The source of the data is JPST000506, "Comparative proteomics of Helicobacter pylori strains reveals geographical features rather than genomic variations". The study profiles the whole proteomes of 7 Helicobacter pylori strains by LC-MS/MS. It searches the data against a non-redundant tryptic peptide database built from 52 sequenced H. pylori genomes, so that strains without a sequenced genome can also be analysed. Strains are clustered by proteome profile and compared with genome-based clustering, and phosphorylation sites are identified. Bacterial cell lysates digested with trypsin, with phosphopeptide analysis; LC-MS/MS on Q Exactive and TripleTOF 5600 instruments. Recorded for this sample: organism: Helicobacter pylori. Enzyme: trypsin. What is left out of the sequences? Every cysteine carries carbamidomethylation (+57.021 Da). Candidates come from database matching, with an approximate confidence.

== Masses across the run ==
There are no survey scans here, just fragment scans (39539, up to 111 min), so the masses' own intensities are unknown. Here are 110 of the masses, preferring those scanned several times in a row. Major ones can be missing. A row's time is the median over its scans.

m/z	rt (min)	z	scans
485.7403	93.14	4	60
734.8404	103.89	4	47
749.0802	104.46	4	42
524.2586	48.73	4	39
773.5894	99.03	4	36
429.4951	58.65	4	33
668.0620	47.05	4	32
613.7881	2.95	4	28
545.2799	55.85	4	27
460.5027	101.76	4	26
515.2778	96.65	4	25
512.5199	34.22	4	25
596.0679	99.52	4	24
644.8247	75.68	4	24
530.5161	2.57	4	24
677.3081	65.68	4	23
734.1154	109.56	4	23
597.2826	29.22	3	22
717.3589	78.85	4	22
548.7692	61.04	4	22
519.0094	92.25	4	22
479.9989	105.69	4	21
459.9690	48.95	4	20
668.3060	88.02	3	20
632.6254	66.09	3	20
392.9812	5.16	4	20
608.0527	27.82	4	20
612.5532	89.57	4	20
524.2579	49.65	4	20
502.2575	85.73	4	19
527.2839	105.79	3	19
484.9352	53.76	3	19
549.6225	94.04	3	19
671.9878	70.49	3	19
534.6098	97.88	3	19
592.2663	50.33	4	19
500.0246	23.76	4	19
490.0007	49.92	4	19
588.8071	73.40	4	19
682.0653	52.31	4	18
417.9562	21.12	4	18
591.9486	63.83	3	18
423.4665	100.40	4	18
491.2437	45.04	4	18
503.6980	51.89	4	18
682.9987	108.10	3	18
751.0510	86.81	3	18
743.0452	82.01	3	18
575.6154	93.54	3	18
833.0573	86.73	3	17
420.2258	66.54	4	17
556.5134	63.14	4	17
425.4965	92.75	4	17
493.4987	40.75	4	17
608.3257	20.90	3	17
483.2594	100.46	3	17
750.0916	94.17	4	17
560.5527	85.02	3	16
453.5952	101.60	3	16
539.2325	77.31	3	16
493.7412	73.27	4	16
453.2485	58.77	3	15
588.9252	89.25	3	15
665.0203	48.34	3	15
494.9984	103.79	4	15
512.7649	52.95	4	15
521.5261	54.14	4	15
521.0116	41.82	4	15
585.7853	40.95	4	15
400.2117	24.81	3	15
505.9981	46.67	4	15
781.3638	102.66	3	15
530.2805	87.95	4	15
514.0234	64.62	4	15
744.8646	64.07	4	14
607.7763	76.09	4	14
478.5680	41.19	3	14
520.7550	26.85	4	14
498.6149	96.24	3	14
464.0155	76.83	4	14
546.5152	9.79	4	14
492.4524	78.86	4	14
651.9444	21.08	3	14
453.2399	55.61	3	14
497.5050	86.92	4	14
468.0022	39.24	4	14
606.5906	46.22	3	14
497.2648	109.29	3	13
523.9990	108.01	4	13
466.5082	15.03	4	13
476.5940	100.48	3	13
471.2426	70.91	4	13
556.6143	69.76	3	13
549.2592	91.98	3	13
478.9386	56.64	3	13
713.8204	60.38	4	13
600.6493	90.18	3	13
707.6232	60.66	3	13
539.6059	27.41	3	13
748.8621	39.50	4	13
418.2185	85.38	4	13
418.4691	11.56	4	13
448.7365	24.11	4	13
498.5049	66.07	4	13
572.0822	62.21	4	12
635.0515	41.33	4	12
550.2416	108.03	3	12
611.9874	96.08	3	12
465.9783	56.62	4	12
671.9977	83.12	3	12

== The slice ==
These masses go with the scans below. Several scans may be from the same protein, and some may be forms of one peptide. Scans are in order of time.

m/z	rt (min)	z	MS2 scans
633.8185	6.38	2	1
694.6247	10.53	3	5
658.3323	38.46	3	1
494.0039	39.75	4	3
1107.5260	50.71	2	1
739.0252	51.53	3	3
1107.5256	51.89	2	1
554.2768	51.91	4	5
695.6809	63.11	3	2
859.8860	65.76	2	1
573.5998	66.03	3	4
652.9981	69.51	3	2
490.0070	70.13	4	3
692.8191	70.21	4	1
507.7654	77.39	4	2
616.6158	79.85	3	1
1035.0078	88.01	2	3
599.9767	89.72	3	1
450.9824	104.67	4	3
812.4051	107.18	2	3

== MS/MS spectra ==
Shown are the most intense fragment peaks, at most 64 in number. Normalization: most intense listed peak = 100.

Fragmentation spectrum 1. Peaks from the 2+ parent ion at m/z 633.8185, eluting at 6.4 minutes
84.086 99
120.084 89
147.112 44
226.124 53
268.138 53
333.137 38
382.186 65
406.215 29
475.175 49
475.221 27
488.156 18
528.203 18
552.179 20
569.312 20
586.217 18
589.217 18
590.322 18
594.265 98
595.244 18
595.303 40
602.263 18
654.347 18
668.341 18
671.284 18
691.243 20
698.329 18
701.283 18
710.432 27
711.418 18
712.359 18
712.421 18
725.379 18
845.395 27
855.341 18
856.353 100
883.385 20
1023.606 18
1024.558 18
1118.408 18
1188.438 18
Peak identities: nothing assigned
Assignment: unassigned

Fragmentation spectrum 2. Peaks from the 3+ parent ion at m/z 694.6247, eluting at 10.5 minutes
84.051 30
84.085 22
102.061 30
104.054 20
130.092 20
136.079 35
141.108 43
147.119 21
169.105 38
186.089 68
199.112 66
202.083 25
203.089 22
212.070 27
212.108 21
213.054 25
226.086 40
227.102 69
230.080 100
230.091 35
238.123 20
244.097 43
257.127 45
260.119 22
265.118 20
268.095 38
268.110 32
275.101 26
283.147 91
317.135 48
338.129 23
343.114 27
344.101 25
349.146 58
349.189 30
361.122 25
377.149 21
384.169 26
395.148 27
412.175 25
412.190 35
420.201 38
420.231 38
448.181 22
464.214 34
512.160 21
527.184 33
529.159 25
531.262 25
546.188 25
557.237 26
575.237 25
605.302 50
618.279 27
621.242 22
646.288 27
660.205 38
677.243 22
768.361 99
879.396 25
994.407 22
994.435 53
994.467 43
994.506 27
Peak identities: 349.189 [y3], 420.231 [y4], 605.302 [y6], 768.361 [y7], 994.467 [y9], 618.279 [y17+++], 230.080 [b2], 361.122 [b3], 546.188 [b5], 677.243 [b6], 531.262 [y5-NH3], 879.396 [y8-H2O], 646.288 [y12-NH3++], 212.070 [b2-H2O], 213.054 [b2-NH3], 343.114 [b3-H2O], 344.101 [b3-NH3], 529.159 [b5-NH3], 660.205 [b6-NH3], 202.083 [a2], 257.127 [int(GQA)], 349.146 [int(YGQ)], 104.054 [immonium M]
Assignment: DNMQGMPANEPEYGQAMAK (0.99)
Source protein: a variant or close relative of Fumarate reductase flavoprotein subunit (frdA, Q9ZMP0)

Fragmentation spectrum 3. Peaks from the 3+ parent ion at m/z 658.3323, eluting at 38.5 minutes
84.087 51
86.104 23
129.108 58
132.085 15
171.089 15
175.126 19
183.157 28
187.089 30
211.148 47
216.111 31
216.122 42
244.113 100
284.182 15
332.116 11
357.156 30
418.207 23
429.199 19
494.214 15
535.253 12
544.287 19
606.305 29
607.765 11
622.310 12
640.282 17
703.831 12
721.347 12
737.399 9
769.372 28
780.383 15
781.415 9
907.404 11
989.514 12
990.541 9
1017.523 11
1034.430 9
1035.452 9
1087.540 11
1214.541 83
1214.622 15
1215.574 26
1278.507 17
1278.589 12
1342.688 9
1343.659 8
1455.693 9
Peak identities: 175.126 [y1], 606.305 [y6], 769.372 [y7], 1278.589 [y11], 703.831 [y12++], 244.113 [b2], 1342.688 [y12-CH4SO], 216.111 [a2]
Assignment: GWIPIKPM[+15.9949]QHYSMGGVR (0.80); else GWIPIKPMQHYSM[+15.9949]GGVR (0.05)
Localization is not certain.
Source protein: Fumarate reductase flavoprotein subunit (frdA, Q9ZMP0)

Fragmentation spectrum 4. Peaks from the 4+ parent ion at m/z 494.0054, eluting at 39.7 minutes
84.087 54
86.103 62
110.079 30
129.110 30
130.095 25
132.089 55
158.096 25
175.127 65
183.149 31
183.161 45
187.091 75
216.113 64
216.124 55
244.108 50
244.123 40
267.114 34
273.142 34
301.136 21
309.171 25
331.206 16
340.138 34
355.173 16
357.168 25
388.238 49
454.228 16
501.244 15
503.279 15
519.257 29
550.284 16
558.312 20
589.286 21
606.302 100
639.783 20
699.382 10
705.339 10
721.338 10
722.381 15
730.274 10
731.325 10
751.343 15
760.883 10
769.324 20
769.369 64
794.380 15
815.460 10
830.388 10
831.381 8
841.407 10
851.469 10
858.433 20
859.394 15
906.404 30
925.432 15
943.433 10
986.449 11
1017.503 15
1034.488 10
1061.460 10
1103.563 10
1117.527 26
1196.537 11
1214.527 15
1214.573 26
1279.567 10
Peak identities: 331.206 [y3], 388.238 [y4], 519.257 [y5], 606.302 [y6], 769.369 [y7], 906.404 [y8], 1034.488 [y9], 639.783 [y11++], 244.108 [b2], 454.228 [b4], 158.096 [y1-NH3], 589.286 [y6-NH3], 751.343 [y7-H2O], 1117.527 [y10-CH4SO], 1214.573 [y11-CH4SO], 841.407 [b15-H2O++], 216.113 [a2], 501.244 [int(KPM[+15.9949]Q)], 129.110 [immonium R]
Assignment: GWIPIKPM[+15.9949]QHYSMGGVR (0.99)
Source protein: Fumarate reductase flavoprotein subunit (frdA, Q9ZMP0)

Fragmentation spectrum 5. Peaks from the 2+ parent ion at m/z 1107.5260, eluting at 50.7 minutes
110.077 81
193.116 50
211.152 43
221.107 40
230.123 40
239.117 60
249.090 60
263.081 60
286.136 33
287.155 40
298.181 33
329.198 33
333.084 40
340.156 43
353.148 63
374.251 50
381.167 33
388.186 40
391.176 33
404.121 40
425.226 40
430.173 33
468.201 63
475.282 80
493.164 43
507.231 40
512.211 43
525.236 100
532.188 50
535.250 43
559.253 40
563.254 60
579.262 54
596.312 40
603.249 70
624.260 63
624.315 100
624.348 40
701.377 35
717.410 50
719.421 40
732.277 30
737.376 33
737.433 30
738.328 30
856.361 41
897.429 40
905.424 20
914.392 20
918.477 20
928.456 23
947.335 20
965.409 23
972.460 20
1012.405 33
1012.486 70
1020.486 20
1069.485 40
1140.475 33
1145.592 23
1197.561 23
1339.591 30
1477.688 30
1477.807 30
Peak identities: 374.251 [y4], 475.282 [y5], 717.410 [y7], 1145.592 [y13], 1477.688 [y16], 239.117 [b2], 340.156 [b3], 525.236 [b5], 624.315 [b6], 737.376 [b7], 897.429 [b8], 1012.486 [b9], 1069.485 [b10], 1140.475 [b11], 1197.561 [b12], 1339.591 [b14], 221.107 [b2-H2O], 507.231 [b5-H2O], 596.312 [a6], 333.084 [int(CDG)], 388.186 [int(TTNA)], 404.121 [int(CDGA)]
Assignment: HTTNAVICDGAGAASALETGVAK (0.99)
Source protein: Fumarate reductase flavoprotein subunit (frdA, Q9ZMP0)

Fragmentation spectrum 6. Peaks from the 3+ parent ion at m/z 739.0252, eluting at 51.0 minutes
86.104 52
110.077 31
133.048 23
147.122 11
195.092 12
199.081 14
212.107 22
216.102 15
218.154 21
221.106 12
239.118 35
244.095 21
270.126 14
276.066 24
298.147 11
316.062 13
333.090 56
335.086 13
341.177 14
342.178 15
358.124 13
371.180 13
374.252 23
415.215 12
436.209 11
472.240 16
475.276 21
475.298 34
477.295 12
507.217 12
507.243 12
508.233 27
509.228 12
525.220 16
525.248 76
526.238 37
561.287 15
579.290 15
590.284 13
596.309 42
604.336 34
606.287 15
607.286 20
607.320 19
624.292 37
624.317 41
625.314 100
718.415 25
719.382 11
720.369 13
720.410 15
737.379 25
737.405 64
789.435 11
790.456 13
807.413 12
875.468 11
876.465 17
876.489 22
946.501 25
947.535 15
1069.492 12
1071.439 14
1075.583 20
Peak identities: nothing assigned
Assignment: unidentified

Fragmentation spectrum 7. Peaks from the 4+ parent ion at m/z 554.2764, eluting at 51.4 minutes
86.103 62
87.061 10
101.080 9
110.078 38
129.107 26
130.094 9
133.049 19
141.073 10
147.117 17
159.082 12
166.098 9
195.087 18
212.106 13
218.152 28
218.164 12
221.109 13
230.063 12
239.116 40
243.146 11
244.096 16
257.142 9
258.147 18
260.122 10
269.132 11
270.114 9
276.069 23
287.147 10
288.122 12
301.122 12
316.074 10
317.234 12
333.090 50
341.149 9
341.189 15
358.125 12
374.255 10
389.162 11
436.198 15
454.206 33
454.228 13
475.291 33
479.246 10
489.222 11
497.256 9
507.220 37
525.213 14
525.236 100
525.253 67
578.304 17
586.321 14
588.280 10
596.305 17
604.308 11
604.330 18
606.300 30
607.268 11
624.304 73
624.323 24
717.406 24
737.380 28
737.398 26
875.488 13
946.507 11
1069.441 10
Same neutral mass as scan 5, in a different charge state. Recurring here: that scan's b2, b5, b6, y5 and y7.
Peak identities: 147.117 [y1], 218.152 [y2], 475.291 [y5], 604.330 [y6], 717.406 [y7], 875.488 [y9], 946.507 [y10], 239.116 [b2], 454.206 [b4], 525.236 [b5], 624.304 [b6], 737.398 [b7], 1069.441 [b10], 586.321 [y6-H2O], 221.109 [b2-H2O], 436.198 [b4-H2O], 507.220 [b5-H2O], 606.300 [b6-H2O], 607.268 [b6-NH3], 497.256 [a5], 244.096 [int(DGA)], 258.147 [int(TGV)], 270.114 [int(ETG-H2O)], 276.069 [int(CD)], 288.122 [int(ETG)], 333.090 [int(CDG)]
Assignment: HTTNAVICDGAGAASALETGVAK (0.99)
Source protein: Fumarate reductase flavoprotein subunit (frdA, Q9ZMP0)

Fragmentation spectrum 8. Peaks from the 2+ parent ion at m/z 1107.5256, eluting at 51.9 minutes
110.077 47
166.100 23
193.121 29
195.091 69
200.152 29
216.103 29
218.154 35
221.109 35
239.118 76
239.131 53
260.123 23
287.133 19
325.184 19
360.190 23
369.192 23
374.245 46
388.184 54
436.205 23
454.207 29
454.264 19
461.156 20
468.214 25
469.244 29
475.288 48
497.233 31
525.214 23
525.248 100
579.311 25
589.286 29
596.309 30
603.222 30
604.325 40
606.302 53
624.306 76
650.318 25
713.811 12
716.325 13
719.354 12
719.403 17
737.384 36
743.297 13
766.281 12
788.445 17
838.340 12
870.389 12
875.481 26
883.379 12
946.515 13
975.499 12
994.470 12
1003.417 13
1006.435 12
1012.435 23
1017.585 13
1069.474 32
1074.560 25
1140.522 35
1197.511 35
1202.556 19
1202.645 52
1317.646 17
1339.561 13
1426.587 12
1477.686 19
The same precursor as scan 5. Recurring here: scan 5's b2, b5, b6, b7, b10, y4, y5 and y16.
Peak identities: 218.154 [y2], 374.245 [y4], 475.288 [y5], 604.325 [y6], 788.445 [y8], 875.481 [y9], 946.515 [y10], 1017.585 [y11], 1074.560 [y12], 1202.645 [y14], 1317.646 [y15], 1477.686 [y16], 239.118 [b2], 454.207 [b4], 525.248 [b5], 624.306 [b6], 737.384 [b7], 1012.435 [b9], 1069.474 [b10], 1140.522 [b11], 1197.511 [b12], 1339.561 [b14], 1426.587 [b15], 713.811 [b15++], 870.389 [b18++], 650.318 [y15-H2O++], 221.109 [b2-H2O], 436.205 [b4-H2O], 606.302 [b6-H2O], 719.403 [b7-H2O], 994.470 [b9-H2O], 596.309 [a6], 287.133 [int(TNA)], 388.184 [int(TTNA)]
Assignment: HTTNAVICDGAGAASALETGVAK (0.99)
Source protein: Fumarate reductase flavoprotein subunit (frdA, Q9ZMP0)

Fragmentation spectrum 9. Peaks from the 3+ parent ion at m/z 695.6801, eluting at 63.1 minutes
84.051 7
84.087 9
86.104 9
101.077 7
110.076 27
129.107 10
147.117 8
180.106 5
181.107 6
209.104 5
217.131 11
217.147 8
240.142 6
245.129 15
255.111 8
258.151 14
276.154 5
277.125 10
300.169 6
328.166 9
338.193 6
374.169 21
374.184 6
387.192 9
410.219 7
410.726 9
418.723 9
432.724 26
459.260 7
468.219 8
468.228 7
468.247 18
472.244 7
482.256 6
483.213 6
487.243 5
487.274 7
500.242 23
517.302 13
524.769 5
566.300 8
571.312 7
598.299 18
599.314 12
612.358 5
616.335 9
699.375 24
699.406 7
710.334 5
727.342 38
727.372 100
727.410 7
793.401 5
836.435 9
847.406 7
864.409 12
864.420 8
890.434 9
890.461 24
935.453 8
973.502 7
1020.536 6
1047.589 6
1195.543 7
Peak identities: 147.117 [y1], 276.154 [y2], 517.302 [y4], 793.401 [y6], 890.461 [y7], 500.242 [b4], 599.314 [b5], 300.169 [b5++], 727.372 [b6], 864.420 [b7], 432.724 [b7++], 935.453 [b8], 468.247 [b8++], 524.769 [b9++], 1195.543 [b10], 598.299 [b10++], 258.151 [y2-H2O], 387.192 [y3-NH3], 973.502 [y8-CH4SO], 255.111 [b2-NH3], 483.213 [b4-NH3], 710.334 [b6-NH3], 847.406 [b7-NH3], 472.244 [a4], 571.312 [a5], 699.375 [a6], 836.435 [a7], 181.107 [int(HA-CO)], 209.104 [int(HA)], 217.131 [int(PF-CO)], 245.129 [int(PF)], 374.169 [int(PFE)]
Assignment: DRVEVQHALM[+15.9949]PFELQEK (0.99)
Source protein: a variant or close relative of Fumarate reductase flavoprotein subunit (frdA, Q9ZMP0)

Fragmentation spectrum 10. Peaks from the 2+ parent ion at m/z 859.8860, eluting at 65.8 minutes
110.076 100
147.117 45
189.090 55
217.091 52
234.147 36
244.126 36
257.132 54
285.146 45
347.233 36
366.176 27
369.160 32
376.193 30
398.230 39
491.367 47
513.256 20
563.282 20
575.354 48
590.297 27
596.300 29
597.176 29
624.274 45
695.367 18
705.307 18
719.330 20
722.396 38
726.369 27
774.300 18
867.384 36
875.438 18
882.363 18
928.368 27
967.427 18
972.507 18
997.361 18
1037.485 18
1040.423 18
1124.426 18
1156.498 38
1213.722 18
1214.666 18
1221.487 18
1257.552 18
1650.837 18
Peak identities: 147.117 [y1], 347.233 [y3], 575.354 [y5], 722.396 [y6], 217.091 [b2], 997.361 [b9], 1257.552 [b11], 189.090 [a2]
Assignment: SEGDNEDLHFLDTVK (0.90)
Source protein: Fumarate reductase flavoprotein subunit (frdA, Q9ZMP0)

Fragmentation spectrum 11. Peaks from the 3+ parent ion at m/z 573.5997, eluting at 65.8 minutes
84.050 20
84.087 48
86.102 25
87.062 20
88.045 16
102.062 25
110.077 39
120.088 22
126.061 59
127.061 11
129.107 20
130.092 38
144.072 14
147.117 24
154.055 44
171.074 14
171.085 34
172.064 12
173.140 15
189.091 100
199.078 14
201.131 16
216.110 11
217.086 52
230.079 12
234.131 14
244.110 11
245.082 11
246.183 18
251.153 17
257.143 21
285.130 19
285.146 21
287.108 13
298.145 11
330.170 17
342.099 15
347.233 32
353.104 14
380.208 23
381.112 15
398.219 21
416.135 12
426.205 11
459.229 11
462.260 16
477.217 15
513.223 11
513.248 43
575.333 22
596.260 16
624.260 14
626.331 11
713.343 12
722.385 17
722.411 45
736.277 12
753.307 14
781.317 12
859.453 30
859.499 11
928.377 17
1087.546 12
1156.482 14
The same neutral mass as scan 10, in a different charge state and at about the same time. Shared peaks include scan 10's b2, y1, y3 and y6.
Peak identities: 147.117 [y1], 246.183 [y2], 347.233 [y3], 462.260 [y4], 575.333 [y5], 722.411 [y6], 859.453 [y7], 1087.546 [y9], 217.086 [b2], 130.092 [y1-NH3], 199.078 [b2-H2O], 189.091 [a2], 330.170 [int(LDT)], 398.219 [int(LHF)], 513.248 [int(DLHF)]
Assignment: SEGDNEDLHFLDTVK (0.99)
Source protein: Fumarate reductase flavoprotein subunit (frdA, Q9ZMP0)

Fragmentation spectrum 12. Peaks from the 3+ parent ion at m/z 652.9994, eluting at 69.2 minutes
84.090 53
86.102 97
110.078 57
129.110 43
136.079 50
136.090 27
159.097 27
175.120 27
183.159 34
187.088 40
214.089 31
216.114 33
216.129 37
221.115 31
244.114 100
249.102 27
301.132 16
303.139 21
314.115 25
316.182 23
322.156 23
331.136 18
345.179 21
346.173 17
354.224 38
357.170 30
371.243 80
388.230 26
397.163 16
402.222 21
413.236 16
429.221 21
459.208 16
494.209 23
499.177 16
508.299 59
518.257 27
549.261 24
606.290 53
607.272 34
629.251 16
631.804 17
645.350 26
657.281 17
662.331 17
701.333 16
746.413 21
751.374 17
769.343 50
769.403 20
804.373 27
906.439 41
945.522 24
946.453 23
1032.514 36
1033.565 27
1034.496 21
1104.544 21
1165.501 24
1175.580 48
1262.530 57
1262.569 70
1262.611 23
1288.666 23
Against scan 4, this peptide measures about 16.02 Da lighter. The peaks in common include scan 4's b2, y4, y6 and y9.
Peak identities: 175.120 [y1], 388.230 [y4], 606.290 [y6], 769.343 [y7], 906.439 [y8], 1034.496 [y9], 1165.501 [y10], 1262.569 [y11], 631.804 [y11++], 244.114 [b2], 751.374 [y7-H2O], 1033.565 [b9-H2O], 216.114 [a2], 397.163 [int(MQH)], 657.281 [int(PMQHY)]
Assignment: GWIPIKPMQHYSMGGVR (0.99)
Source protein: Fumarate reductase flavoprotein subunit (frdA, Q9ZMP0)

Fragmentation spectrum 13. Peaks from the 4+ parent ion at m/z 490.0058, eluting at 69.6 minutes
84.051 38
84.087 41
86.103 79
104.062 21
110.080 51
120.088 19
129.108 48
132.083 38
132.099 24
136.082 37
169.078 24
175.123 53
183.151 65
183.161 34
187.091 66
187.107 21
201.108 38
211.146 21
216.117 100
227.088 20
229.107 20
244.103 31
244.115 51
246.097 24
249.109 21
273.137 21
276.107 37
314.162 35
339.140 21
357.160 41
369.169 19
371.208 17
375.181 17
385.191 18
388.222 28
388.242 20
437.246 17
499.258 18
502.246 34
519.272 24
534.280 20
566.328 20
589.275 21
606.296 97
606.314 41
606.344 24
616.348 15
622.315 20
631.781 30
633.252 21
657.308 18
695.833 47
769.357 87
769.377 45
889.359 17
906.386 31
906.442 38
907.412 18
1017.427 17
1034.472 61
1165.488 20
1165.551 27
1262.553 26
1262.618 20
The same neutral mass as scan 12, in a different charge state and at about the same time. Recurring here: scan 12's y1, y4, y6, y7, y8 and y11.
Peak identities: 175.123 [y1], 388.222 [y4], 519.272 [y5], 606.296 [y6], 769.357 [y7], 385.191 [y7++], 906.442 [y8], 1034.472 [y9], 1165.551 [y10], 1262.553 [y11], 631.781 [y11++], 695.833 [y12++], 534.280 [y14+++], 244.103 [b2], 371.208 [y4-NH3], 502.246 [y5-NH3], 589.275 [y6-NH3], 889.359 [y8-NH3], 1017.427 [y9-NH3], 216.117 [a2], 357.160 [int(PMQ)]
Assignment: GWIPIKPMQHYSMGGVR (0.99)
Source protein: Fumarate reductase flavoprotein subunit (frdA, Q9ZMP0)

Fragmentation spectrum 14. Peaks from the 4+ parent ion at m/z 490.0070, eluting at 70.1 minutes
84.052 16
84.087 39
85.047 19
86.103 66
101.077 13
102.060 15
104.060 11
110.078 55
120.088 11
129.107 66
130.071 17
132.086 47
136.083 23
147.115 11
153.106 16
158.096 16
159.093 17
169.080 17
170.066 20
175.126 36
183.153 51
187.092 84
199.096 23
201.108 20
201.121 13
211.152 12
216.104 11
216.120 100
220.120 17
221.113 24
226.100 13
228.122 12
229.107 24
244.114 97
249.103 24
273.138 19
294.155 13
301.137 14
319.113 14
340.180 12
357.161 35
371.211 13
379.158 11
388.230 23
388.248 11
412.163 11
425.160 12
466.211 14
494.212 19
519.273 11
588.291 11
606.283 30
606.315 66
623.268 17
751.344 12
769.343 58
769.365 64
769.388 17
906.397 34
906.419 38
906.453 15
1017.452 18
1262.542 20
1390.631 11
Same precursor as scan 13. The peaks in common include that scan's y4, y5, y7 and y11.
Peak identities: 388.230 [y4], 519.273 [y5], 606.315 [y6], 769.365 [y7], 906.419 [y8], 1262.542 [y11], 1390.631 [y12], 244.114 [b2], 158.096 [y1-NH3], 371.211 [y4-NH3], 588.291 [y6-H2O], 751.344 [y7-H2O], 1017.452 [y9-NH3], 623.268 [y11-NH3++], 226.100 [b2-H2O], 216.120 [a2], 357.161 [int(PMQ)], 494.212 [int(PMQH)], 159.093 [immonium W]
Assignment: GWIPIKPMQHYSMGGVR (0.99)
Source protein: Fumarate reductase flavoprotein subunit (frdA, Q9ZMP0)

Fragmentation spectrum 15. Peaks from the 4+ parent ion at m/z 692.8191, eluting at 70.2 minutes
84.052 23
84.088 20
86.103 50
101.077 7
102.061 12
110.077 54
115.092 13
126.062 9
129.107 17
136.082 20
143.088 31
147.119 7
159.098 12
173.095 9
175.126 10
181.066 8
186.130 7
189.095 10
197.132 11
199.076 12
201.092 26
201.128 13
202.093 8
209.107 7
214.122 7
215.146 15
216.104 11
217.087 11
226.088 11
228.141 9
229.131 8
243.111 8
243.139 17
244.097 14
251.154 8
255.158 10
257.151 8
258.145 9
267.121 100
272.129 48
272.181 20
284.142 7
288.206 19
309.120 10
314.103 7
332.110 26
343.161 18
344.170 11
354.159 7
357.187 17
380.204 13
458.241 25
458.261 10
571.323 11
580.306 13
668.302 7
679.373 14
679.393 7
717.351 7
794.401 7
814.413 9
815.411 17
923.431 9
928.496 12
Peak identities: 288.206 [y2], 580.306 [y4], 679.373 [y5], 794.401 [y6], 923.431 [y7], 217.087 [b2], 199.076 [b2-H2O]
Assignment: ESQDYM[+15.9949]HFLLHNEGKEDVYEIR (0.90)
Source protein: Fumarate reductase flavoprotein subunit (frdA, Q9ZMP0)

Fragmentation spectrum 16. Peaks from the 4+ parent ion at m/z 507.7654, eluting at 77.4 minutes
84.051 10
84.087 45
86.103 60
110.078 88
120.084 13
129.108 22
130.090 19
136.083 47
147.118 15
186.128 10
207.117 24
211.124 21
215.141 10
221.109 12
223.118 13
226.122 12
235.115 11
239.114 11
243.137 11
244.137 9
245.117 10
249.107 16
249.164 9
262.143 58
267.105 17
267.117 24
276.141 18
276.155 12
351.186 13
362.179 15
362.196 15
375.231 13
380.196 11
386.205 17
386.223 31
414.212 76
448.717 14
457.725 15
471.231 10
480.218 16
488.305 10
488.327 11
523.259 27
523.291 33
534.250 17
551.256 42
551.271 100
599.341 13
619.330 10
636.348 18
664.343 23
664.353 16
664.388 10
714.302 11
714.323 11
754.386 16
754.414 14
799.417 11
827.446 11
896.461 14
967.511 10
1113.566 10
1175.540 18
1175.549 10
Peak identities: 147.118 [y1], 262.143 [y2], 375.231 [y3], 488.305 [y4], 754.414 [y6], 967.511 [y8], 414.212 [b4], 551.271 [b5], 276.141 [b5++], 664.353 [b6], 827.446 [b7], 457.725 [b8++], 1175.549 [b10], 471.231 [b12+++], 130.090 [y1-NH3], 244.137 [y2-H2O], 245.117 [y2-NH3], 599.341 [y5-H2O], 799.417 [y13-NH3++], 211.124 [b2-NH3], 534.250 [b5-NH3], 896.461 [b8-H2O], 448.717 [b8-H2O++], 386.223 [a4], 362.179 [int(EHL-H2O)], 380.196 [int(EHL)], 480.218 [int(NVHE)]
Assignment: ARGEHLYSFNVHELLDK (0.99)
Source protein: a variant or close relative of Fumarate reductase flavoprotein subunit (frdA, Q9ZMP0)

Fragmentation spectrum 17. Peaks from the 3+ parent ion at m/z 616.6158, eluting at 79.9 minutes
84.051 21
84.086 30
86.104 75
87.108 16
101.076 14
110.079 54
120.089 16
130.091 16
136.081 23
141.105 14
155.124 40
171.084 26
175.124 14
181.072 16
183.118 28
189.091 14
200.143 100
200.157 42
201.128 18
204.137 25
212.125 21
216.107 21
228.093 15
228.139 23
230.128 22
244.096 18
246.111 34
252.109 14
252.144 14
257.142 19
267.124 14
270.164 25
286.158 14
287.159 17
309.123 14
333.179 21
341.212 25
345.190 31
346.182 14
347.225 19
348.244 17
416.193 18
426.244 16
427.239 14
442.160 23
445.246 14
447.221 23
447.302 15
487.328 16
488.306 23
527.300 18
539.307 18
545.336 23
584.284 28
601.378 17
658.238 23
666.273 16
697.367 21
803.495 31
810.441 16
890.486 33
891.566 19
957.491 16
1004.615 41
Peak identities: 204.137 [y2], 333.179 [y3], 447.221 [y4], 584.284 [y5], 697.367 [y6], 810.441 [y7], 130.091 [y1-NH3], 442.160 [b4-H2O], 189.091 [a2]
Assignment: ESQDYMHFLLHNEGK (0.90)
Source protein: Fumarate reductase flavoprotein subunit (frdA, Q9ZMP0)

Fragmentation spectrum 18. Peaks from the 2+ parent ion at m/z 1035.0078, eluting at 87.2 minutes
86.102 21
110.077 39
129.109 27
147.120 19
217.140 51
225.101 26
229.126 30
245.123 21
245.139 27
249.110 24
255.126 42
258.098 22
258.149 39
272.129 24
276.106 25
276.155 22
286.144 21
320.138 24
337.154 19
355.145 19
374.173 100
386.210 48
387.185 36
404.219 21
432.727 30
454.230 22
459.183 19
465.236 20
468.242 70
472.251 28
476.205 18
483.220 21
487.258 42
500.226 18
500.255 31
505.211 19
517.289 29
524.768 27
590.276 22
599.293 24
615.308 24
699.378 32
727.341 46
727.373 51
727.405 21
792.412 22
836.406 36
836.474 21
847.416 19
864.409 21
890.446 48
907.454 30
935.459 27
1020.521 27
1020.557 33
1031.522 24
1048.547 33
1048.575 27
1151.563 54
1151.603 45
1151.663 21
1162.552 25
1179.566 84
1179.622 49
Relative to scan 9, the neutral mass is about 16.02 Da lighter. The peaks in common include scan 9's b4, b6, b7, b8, b8++, b9++, y2 and y7. Moved by the same mass, divided by the ion's charge: scan 9's b10++ to 590.276.
Peak identities: 276.155 [y2], 404.219 [y3], 517.289 [y4], 890.446 [y7], 272.129 [b2], 500.255 [b4], 599.293 [b5], 727.373 [b6], 864.409 [b7], 935.459 [b8], 468.242 [b8++], 1048.547 [b9], 524.768 [b9++], 1179.622 [b10], 590.276 [b10++], 258.149 [y2-H2O], 386.210 [y3-H2O], 387.185 [y3-NH3], 727.341 [y12-NH3++], 483.220 [b4-NH3], 847.416 [b7-NH3], 1031.522 [b9-NH3], 1162.552 [b10-NH3], 472.251 [a4], 699.378 [a6], 1020.557 [a9], 1151.603 [a10], 337.154 [int(QHA)], 374.173 [int(PFE)], 487.258 [int(PFEL)], 500.226 [int(ELQE)], 505.211 [int(MPFE)], 615.308 [int(PFELQ)]
Assignment: DRVEVQHALMPFELQEK (0.99)
Source protein: a variant or close relative of Fumarate reductase flavoprotein subunit (frdA, Q9ZMP0)

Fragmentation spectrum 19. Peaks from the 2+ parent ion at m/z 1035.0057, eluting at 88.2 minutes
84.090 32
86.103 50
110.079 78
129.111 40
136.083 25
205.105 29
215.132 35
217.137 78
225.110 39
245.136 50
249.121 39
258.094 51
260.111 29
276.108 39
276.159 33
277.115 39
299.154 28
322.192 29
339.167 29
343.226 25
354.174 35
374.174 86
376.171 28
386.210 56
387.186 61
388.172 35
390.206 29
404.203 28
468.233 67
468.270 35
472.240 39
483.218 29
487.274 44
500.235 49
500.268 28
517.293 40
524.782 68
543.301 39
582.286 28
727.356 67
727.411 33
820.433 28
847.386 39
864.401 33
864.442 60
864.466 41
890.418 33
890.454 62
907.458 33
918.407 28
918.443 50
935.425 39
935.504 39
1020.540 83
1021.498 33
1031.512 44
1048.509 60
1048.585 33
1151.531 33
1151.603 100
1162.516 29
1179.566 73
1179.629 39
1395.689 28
Same precursor as scan 18. Recurring here: scan 18's b8++, b9++, y2, y4 and y7.
Peak identities: 276.159 [y2], 404.203 [y3], 517.293 [y4], 890.454 [y7], 1021.498 [y8], 500.235 [b4], 727.356 [b6], 864.442 [b7], 935.504 [b8], 468.233 [b8++], 1048.585 [b9], 524.782 [b9++], 1179.566 [b10], 386.210 [y3-H2O], 387.186 [y3-NH3], 500.268 [y4-NH3], 354.174 [b3-NH3], 483.218 [b4-NH3], 582.286 [b5-NH3], 847.386 [b7-NH3], 918.443 [b8-NH3], 1031.512 [b9-NH3], 1162.516 [b10-NH3], 472.240 [a4], 907.458 [a8], 1020.540 [a9], 1151.603 [a10], 374.174 [int(PFE)], 376.171 [int(MPF)], 129.111 [immonium R]
Assignment: DRVEVQHALMPFELQEK (0.99)
Source protein: a variant or close relative of Fumarate reductase flavoprotein subunit (frdA, Q9ZMP0)

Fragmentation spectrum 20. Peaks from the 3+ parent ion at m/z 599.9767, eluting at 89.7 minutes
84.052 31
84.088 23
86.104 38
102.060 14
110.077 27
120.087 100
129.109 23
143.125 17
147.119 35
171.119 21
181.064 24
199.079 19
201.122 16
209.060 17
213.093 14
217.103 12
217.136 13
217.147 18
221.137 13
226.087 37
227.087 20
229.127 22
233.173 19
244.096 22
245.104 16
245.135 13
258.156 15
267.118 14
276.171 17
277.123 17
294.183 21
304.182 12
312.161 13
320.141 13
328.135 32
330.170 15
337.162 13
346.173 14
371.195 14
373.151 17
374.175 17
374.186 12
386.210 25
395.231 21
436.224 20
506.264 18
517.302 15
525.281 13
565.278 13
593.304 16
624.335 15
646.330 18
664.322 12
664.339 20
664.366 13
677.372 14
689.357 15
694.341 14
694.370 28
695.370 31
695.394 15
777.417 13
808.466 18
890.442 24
Relative to scan 18, the neutral mass is about 271.09 Da lighter. Recurring here: scan 18's y4 and y7. Moved by the same mass: that scan's b7 to 593.304 (b5 here).
Peak identities: 517.302 [y4], 646.330 [y5], 890.442 [y7], 229.127 [b2], 593.304 [b5], 664.339 [b6], 777.417 [b7], 386.210 [y3-H2O], 689.357 [b12-NH3++], 201.122 [a2]
Assignment: VEVQHALMPFELQEK (0.90)
Source protein: a variant or close relative of Fumarate reductase flavoprotein subunit (frdA, Q9ZMP0)

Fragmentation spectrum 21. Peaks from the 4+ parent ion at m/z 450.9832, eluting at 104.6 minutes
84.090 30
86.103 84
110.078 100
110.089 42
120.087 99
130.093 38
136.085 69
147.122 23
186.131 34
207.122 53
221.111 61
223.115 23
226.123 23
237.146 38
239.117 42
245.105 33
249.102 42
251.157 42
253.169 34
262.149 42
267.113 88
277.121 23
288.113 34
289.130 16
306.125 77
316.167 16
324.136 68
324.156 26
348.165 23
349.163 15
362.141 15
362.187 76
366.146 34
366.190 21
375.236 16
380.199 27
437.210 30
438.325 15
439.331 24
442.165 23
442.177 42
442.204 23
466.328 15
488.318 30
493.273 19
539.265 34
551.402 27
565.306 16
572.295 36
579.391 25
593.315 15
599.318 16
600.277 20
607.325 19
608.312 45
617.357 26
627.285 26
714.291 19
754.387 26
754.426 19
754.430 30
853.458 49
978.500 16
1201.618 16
Compared with scan 16, this peptide measures about 227.13 Da lighter. The peaks in common include scan 16's y2, y3, y4 and y6. Moved by the same mass: scan 16's b5 to 324.136 (b3 here).
Peak identities: 262.149 [y2], 375.236 [y3], 488.318 [y4], 617.357 [y5], 754.426 [y6], 853.458 [y7], 1201.618 [y10], 493.273 [y12+++], 324.136 [b3], 437.210 [b4], 600.277 [b5], 130.093 [y1-NH3], 245.105 [y2-NH3], 599.318 [y5-H2O], 306.125 [b3-H2O], 572.295 [a5], 362.187 [int(EHL-H2O)], 380.199 [int(EHL)]
Assignment: GEHLYSFNVHELLDK (0.99)
Source protein: a variant or close relative of Fumarate reductase flavoprotein subunit (frdA, Q9ZMP0)

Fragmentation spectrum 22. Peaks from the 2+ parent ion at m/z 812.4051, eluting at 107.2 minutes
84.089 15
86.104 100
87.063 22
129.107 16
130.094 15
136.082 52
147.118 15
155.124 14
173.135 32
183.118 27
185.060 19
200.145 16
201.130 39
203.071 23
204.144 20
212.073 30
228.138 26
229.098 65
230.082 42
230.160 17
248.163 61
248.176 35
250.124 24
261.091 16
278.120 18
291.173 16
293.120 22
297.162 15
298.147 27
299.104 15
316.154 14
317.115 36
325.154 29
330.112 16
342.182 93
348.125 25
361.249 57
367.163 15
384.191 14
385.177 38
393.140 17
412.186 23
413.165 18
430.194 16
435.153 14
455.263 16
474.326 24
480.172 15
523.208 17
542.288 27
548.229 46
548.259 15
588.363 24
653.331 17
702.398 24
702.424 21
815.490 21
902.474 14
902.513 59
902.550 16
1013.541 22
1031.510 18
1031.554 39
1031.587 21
Peak identities: 147.118 [y1], 248.163 [y2], 361.249 [y3], 474.326 [y4], 588.363 [y5], 702.424 [y6], 815.490 [y7], 902.513 [y8], 1031.587 [y9], 201.130 [b2], 316.154 [b3], 430.194 [b4], 230.160 [y2-H2O], 1013.541 [y9-H2O], 183.118 [b2-H2O], 298.147 [b3-H2O], 412.186 [b4-H2O], 413.165 [b4-NH3], 173.135 [a2], 299.104 [int(SDN-H2O)], 317.115 [int(SDN)], 342.182 [int(LNN)], 393.140 [int(DNY)], 455.263 [int(LNNL)], 480.172 [int(SDNY)]
Assignment: LSDNYESLNNLLTK (0.99)
Source protein: Adhesin-binding fucosylated histo-blood group antigen (babB, Q7WV92)

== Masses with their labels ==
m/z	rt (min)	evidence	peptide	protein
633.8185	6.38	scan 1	unassigned	-
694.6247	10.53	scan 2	DNMQGMPANEPEYGQAMAK	a variant or close relative of frdA
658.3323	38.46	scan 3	GWIPIKPM[+15.9949]QHYSMGGVR (site uncertain)	frdA
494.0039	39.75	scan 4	GWIPIKPM[+15.9949]QHYSMGGVR	frdA
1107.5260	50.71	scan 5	HTTNAVICDGAGAASALETGVAK	frdA
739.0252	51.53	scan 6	unassigned	-
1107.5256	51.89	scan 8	HTTNAVICDGAGAASALETGVAK	frdA
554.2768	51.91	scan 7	HTTNAVICDGAGAASALETGVAK	frdA
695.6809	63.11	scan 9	DRVEVQHALM[+15.9949]PFELQEK	a variant or close relative of frdA
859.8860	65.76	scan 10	SEGDNEDLHFLDTVK	frdA
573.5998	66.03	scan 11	SEGDNEDLHFLDTVK	frdA
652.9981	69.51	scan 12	GWIPIKPMQHYSMGGVR	frdA
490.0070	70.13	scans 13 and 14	GWIPIKPMQHYSMGGVR	frdA
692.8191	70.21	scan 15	ESQDYM[+15.9949]HFLLHNEGKEDVYEIR	frdA
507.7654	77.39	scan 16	ARGEHLYSFNVHELLDK	a variant or close relative of frdA
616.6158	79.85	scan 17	ESQDYMHFLLHNEGK	frdA
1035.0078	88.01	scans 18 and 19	DRVEVQHALMPFELQEK	a variant or close relative of frdA
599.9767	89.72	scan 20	VEVQHALMPFELQEK	a variant or close relative of frdA
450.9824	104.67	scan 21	GEHLYSFNVHELLDK	a variant or close relative of frdA
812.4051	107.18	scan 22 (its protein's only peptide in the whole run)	LSDNYESLNNLLTK	babB (rests on one peptide)

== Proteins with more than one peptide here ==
- Scans 2, 3, 4, 5, 7, 8, 9, 10, 11, 12, 13, 14, 15, 16, 17, 18, 19, 20 and 21: 10 peptides of Fumarate reductase flavoprotein subunit (frdA, Q9ZMP0) or of its close relatives.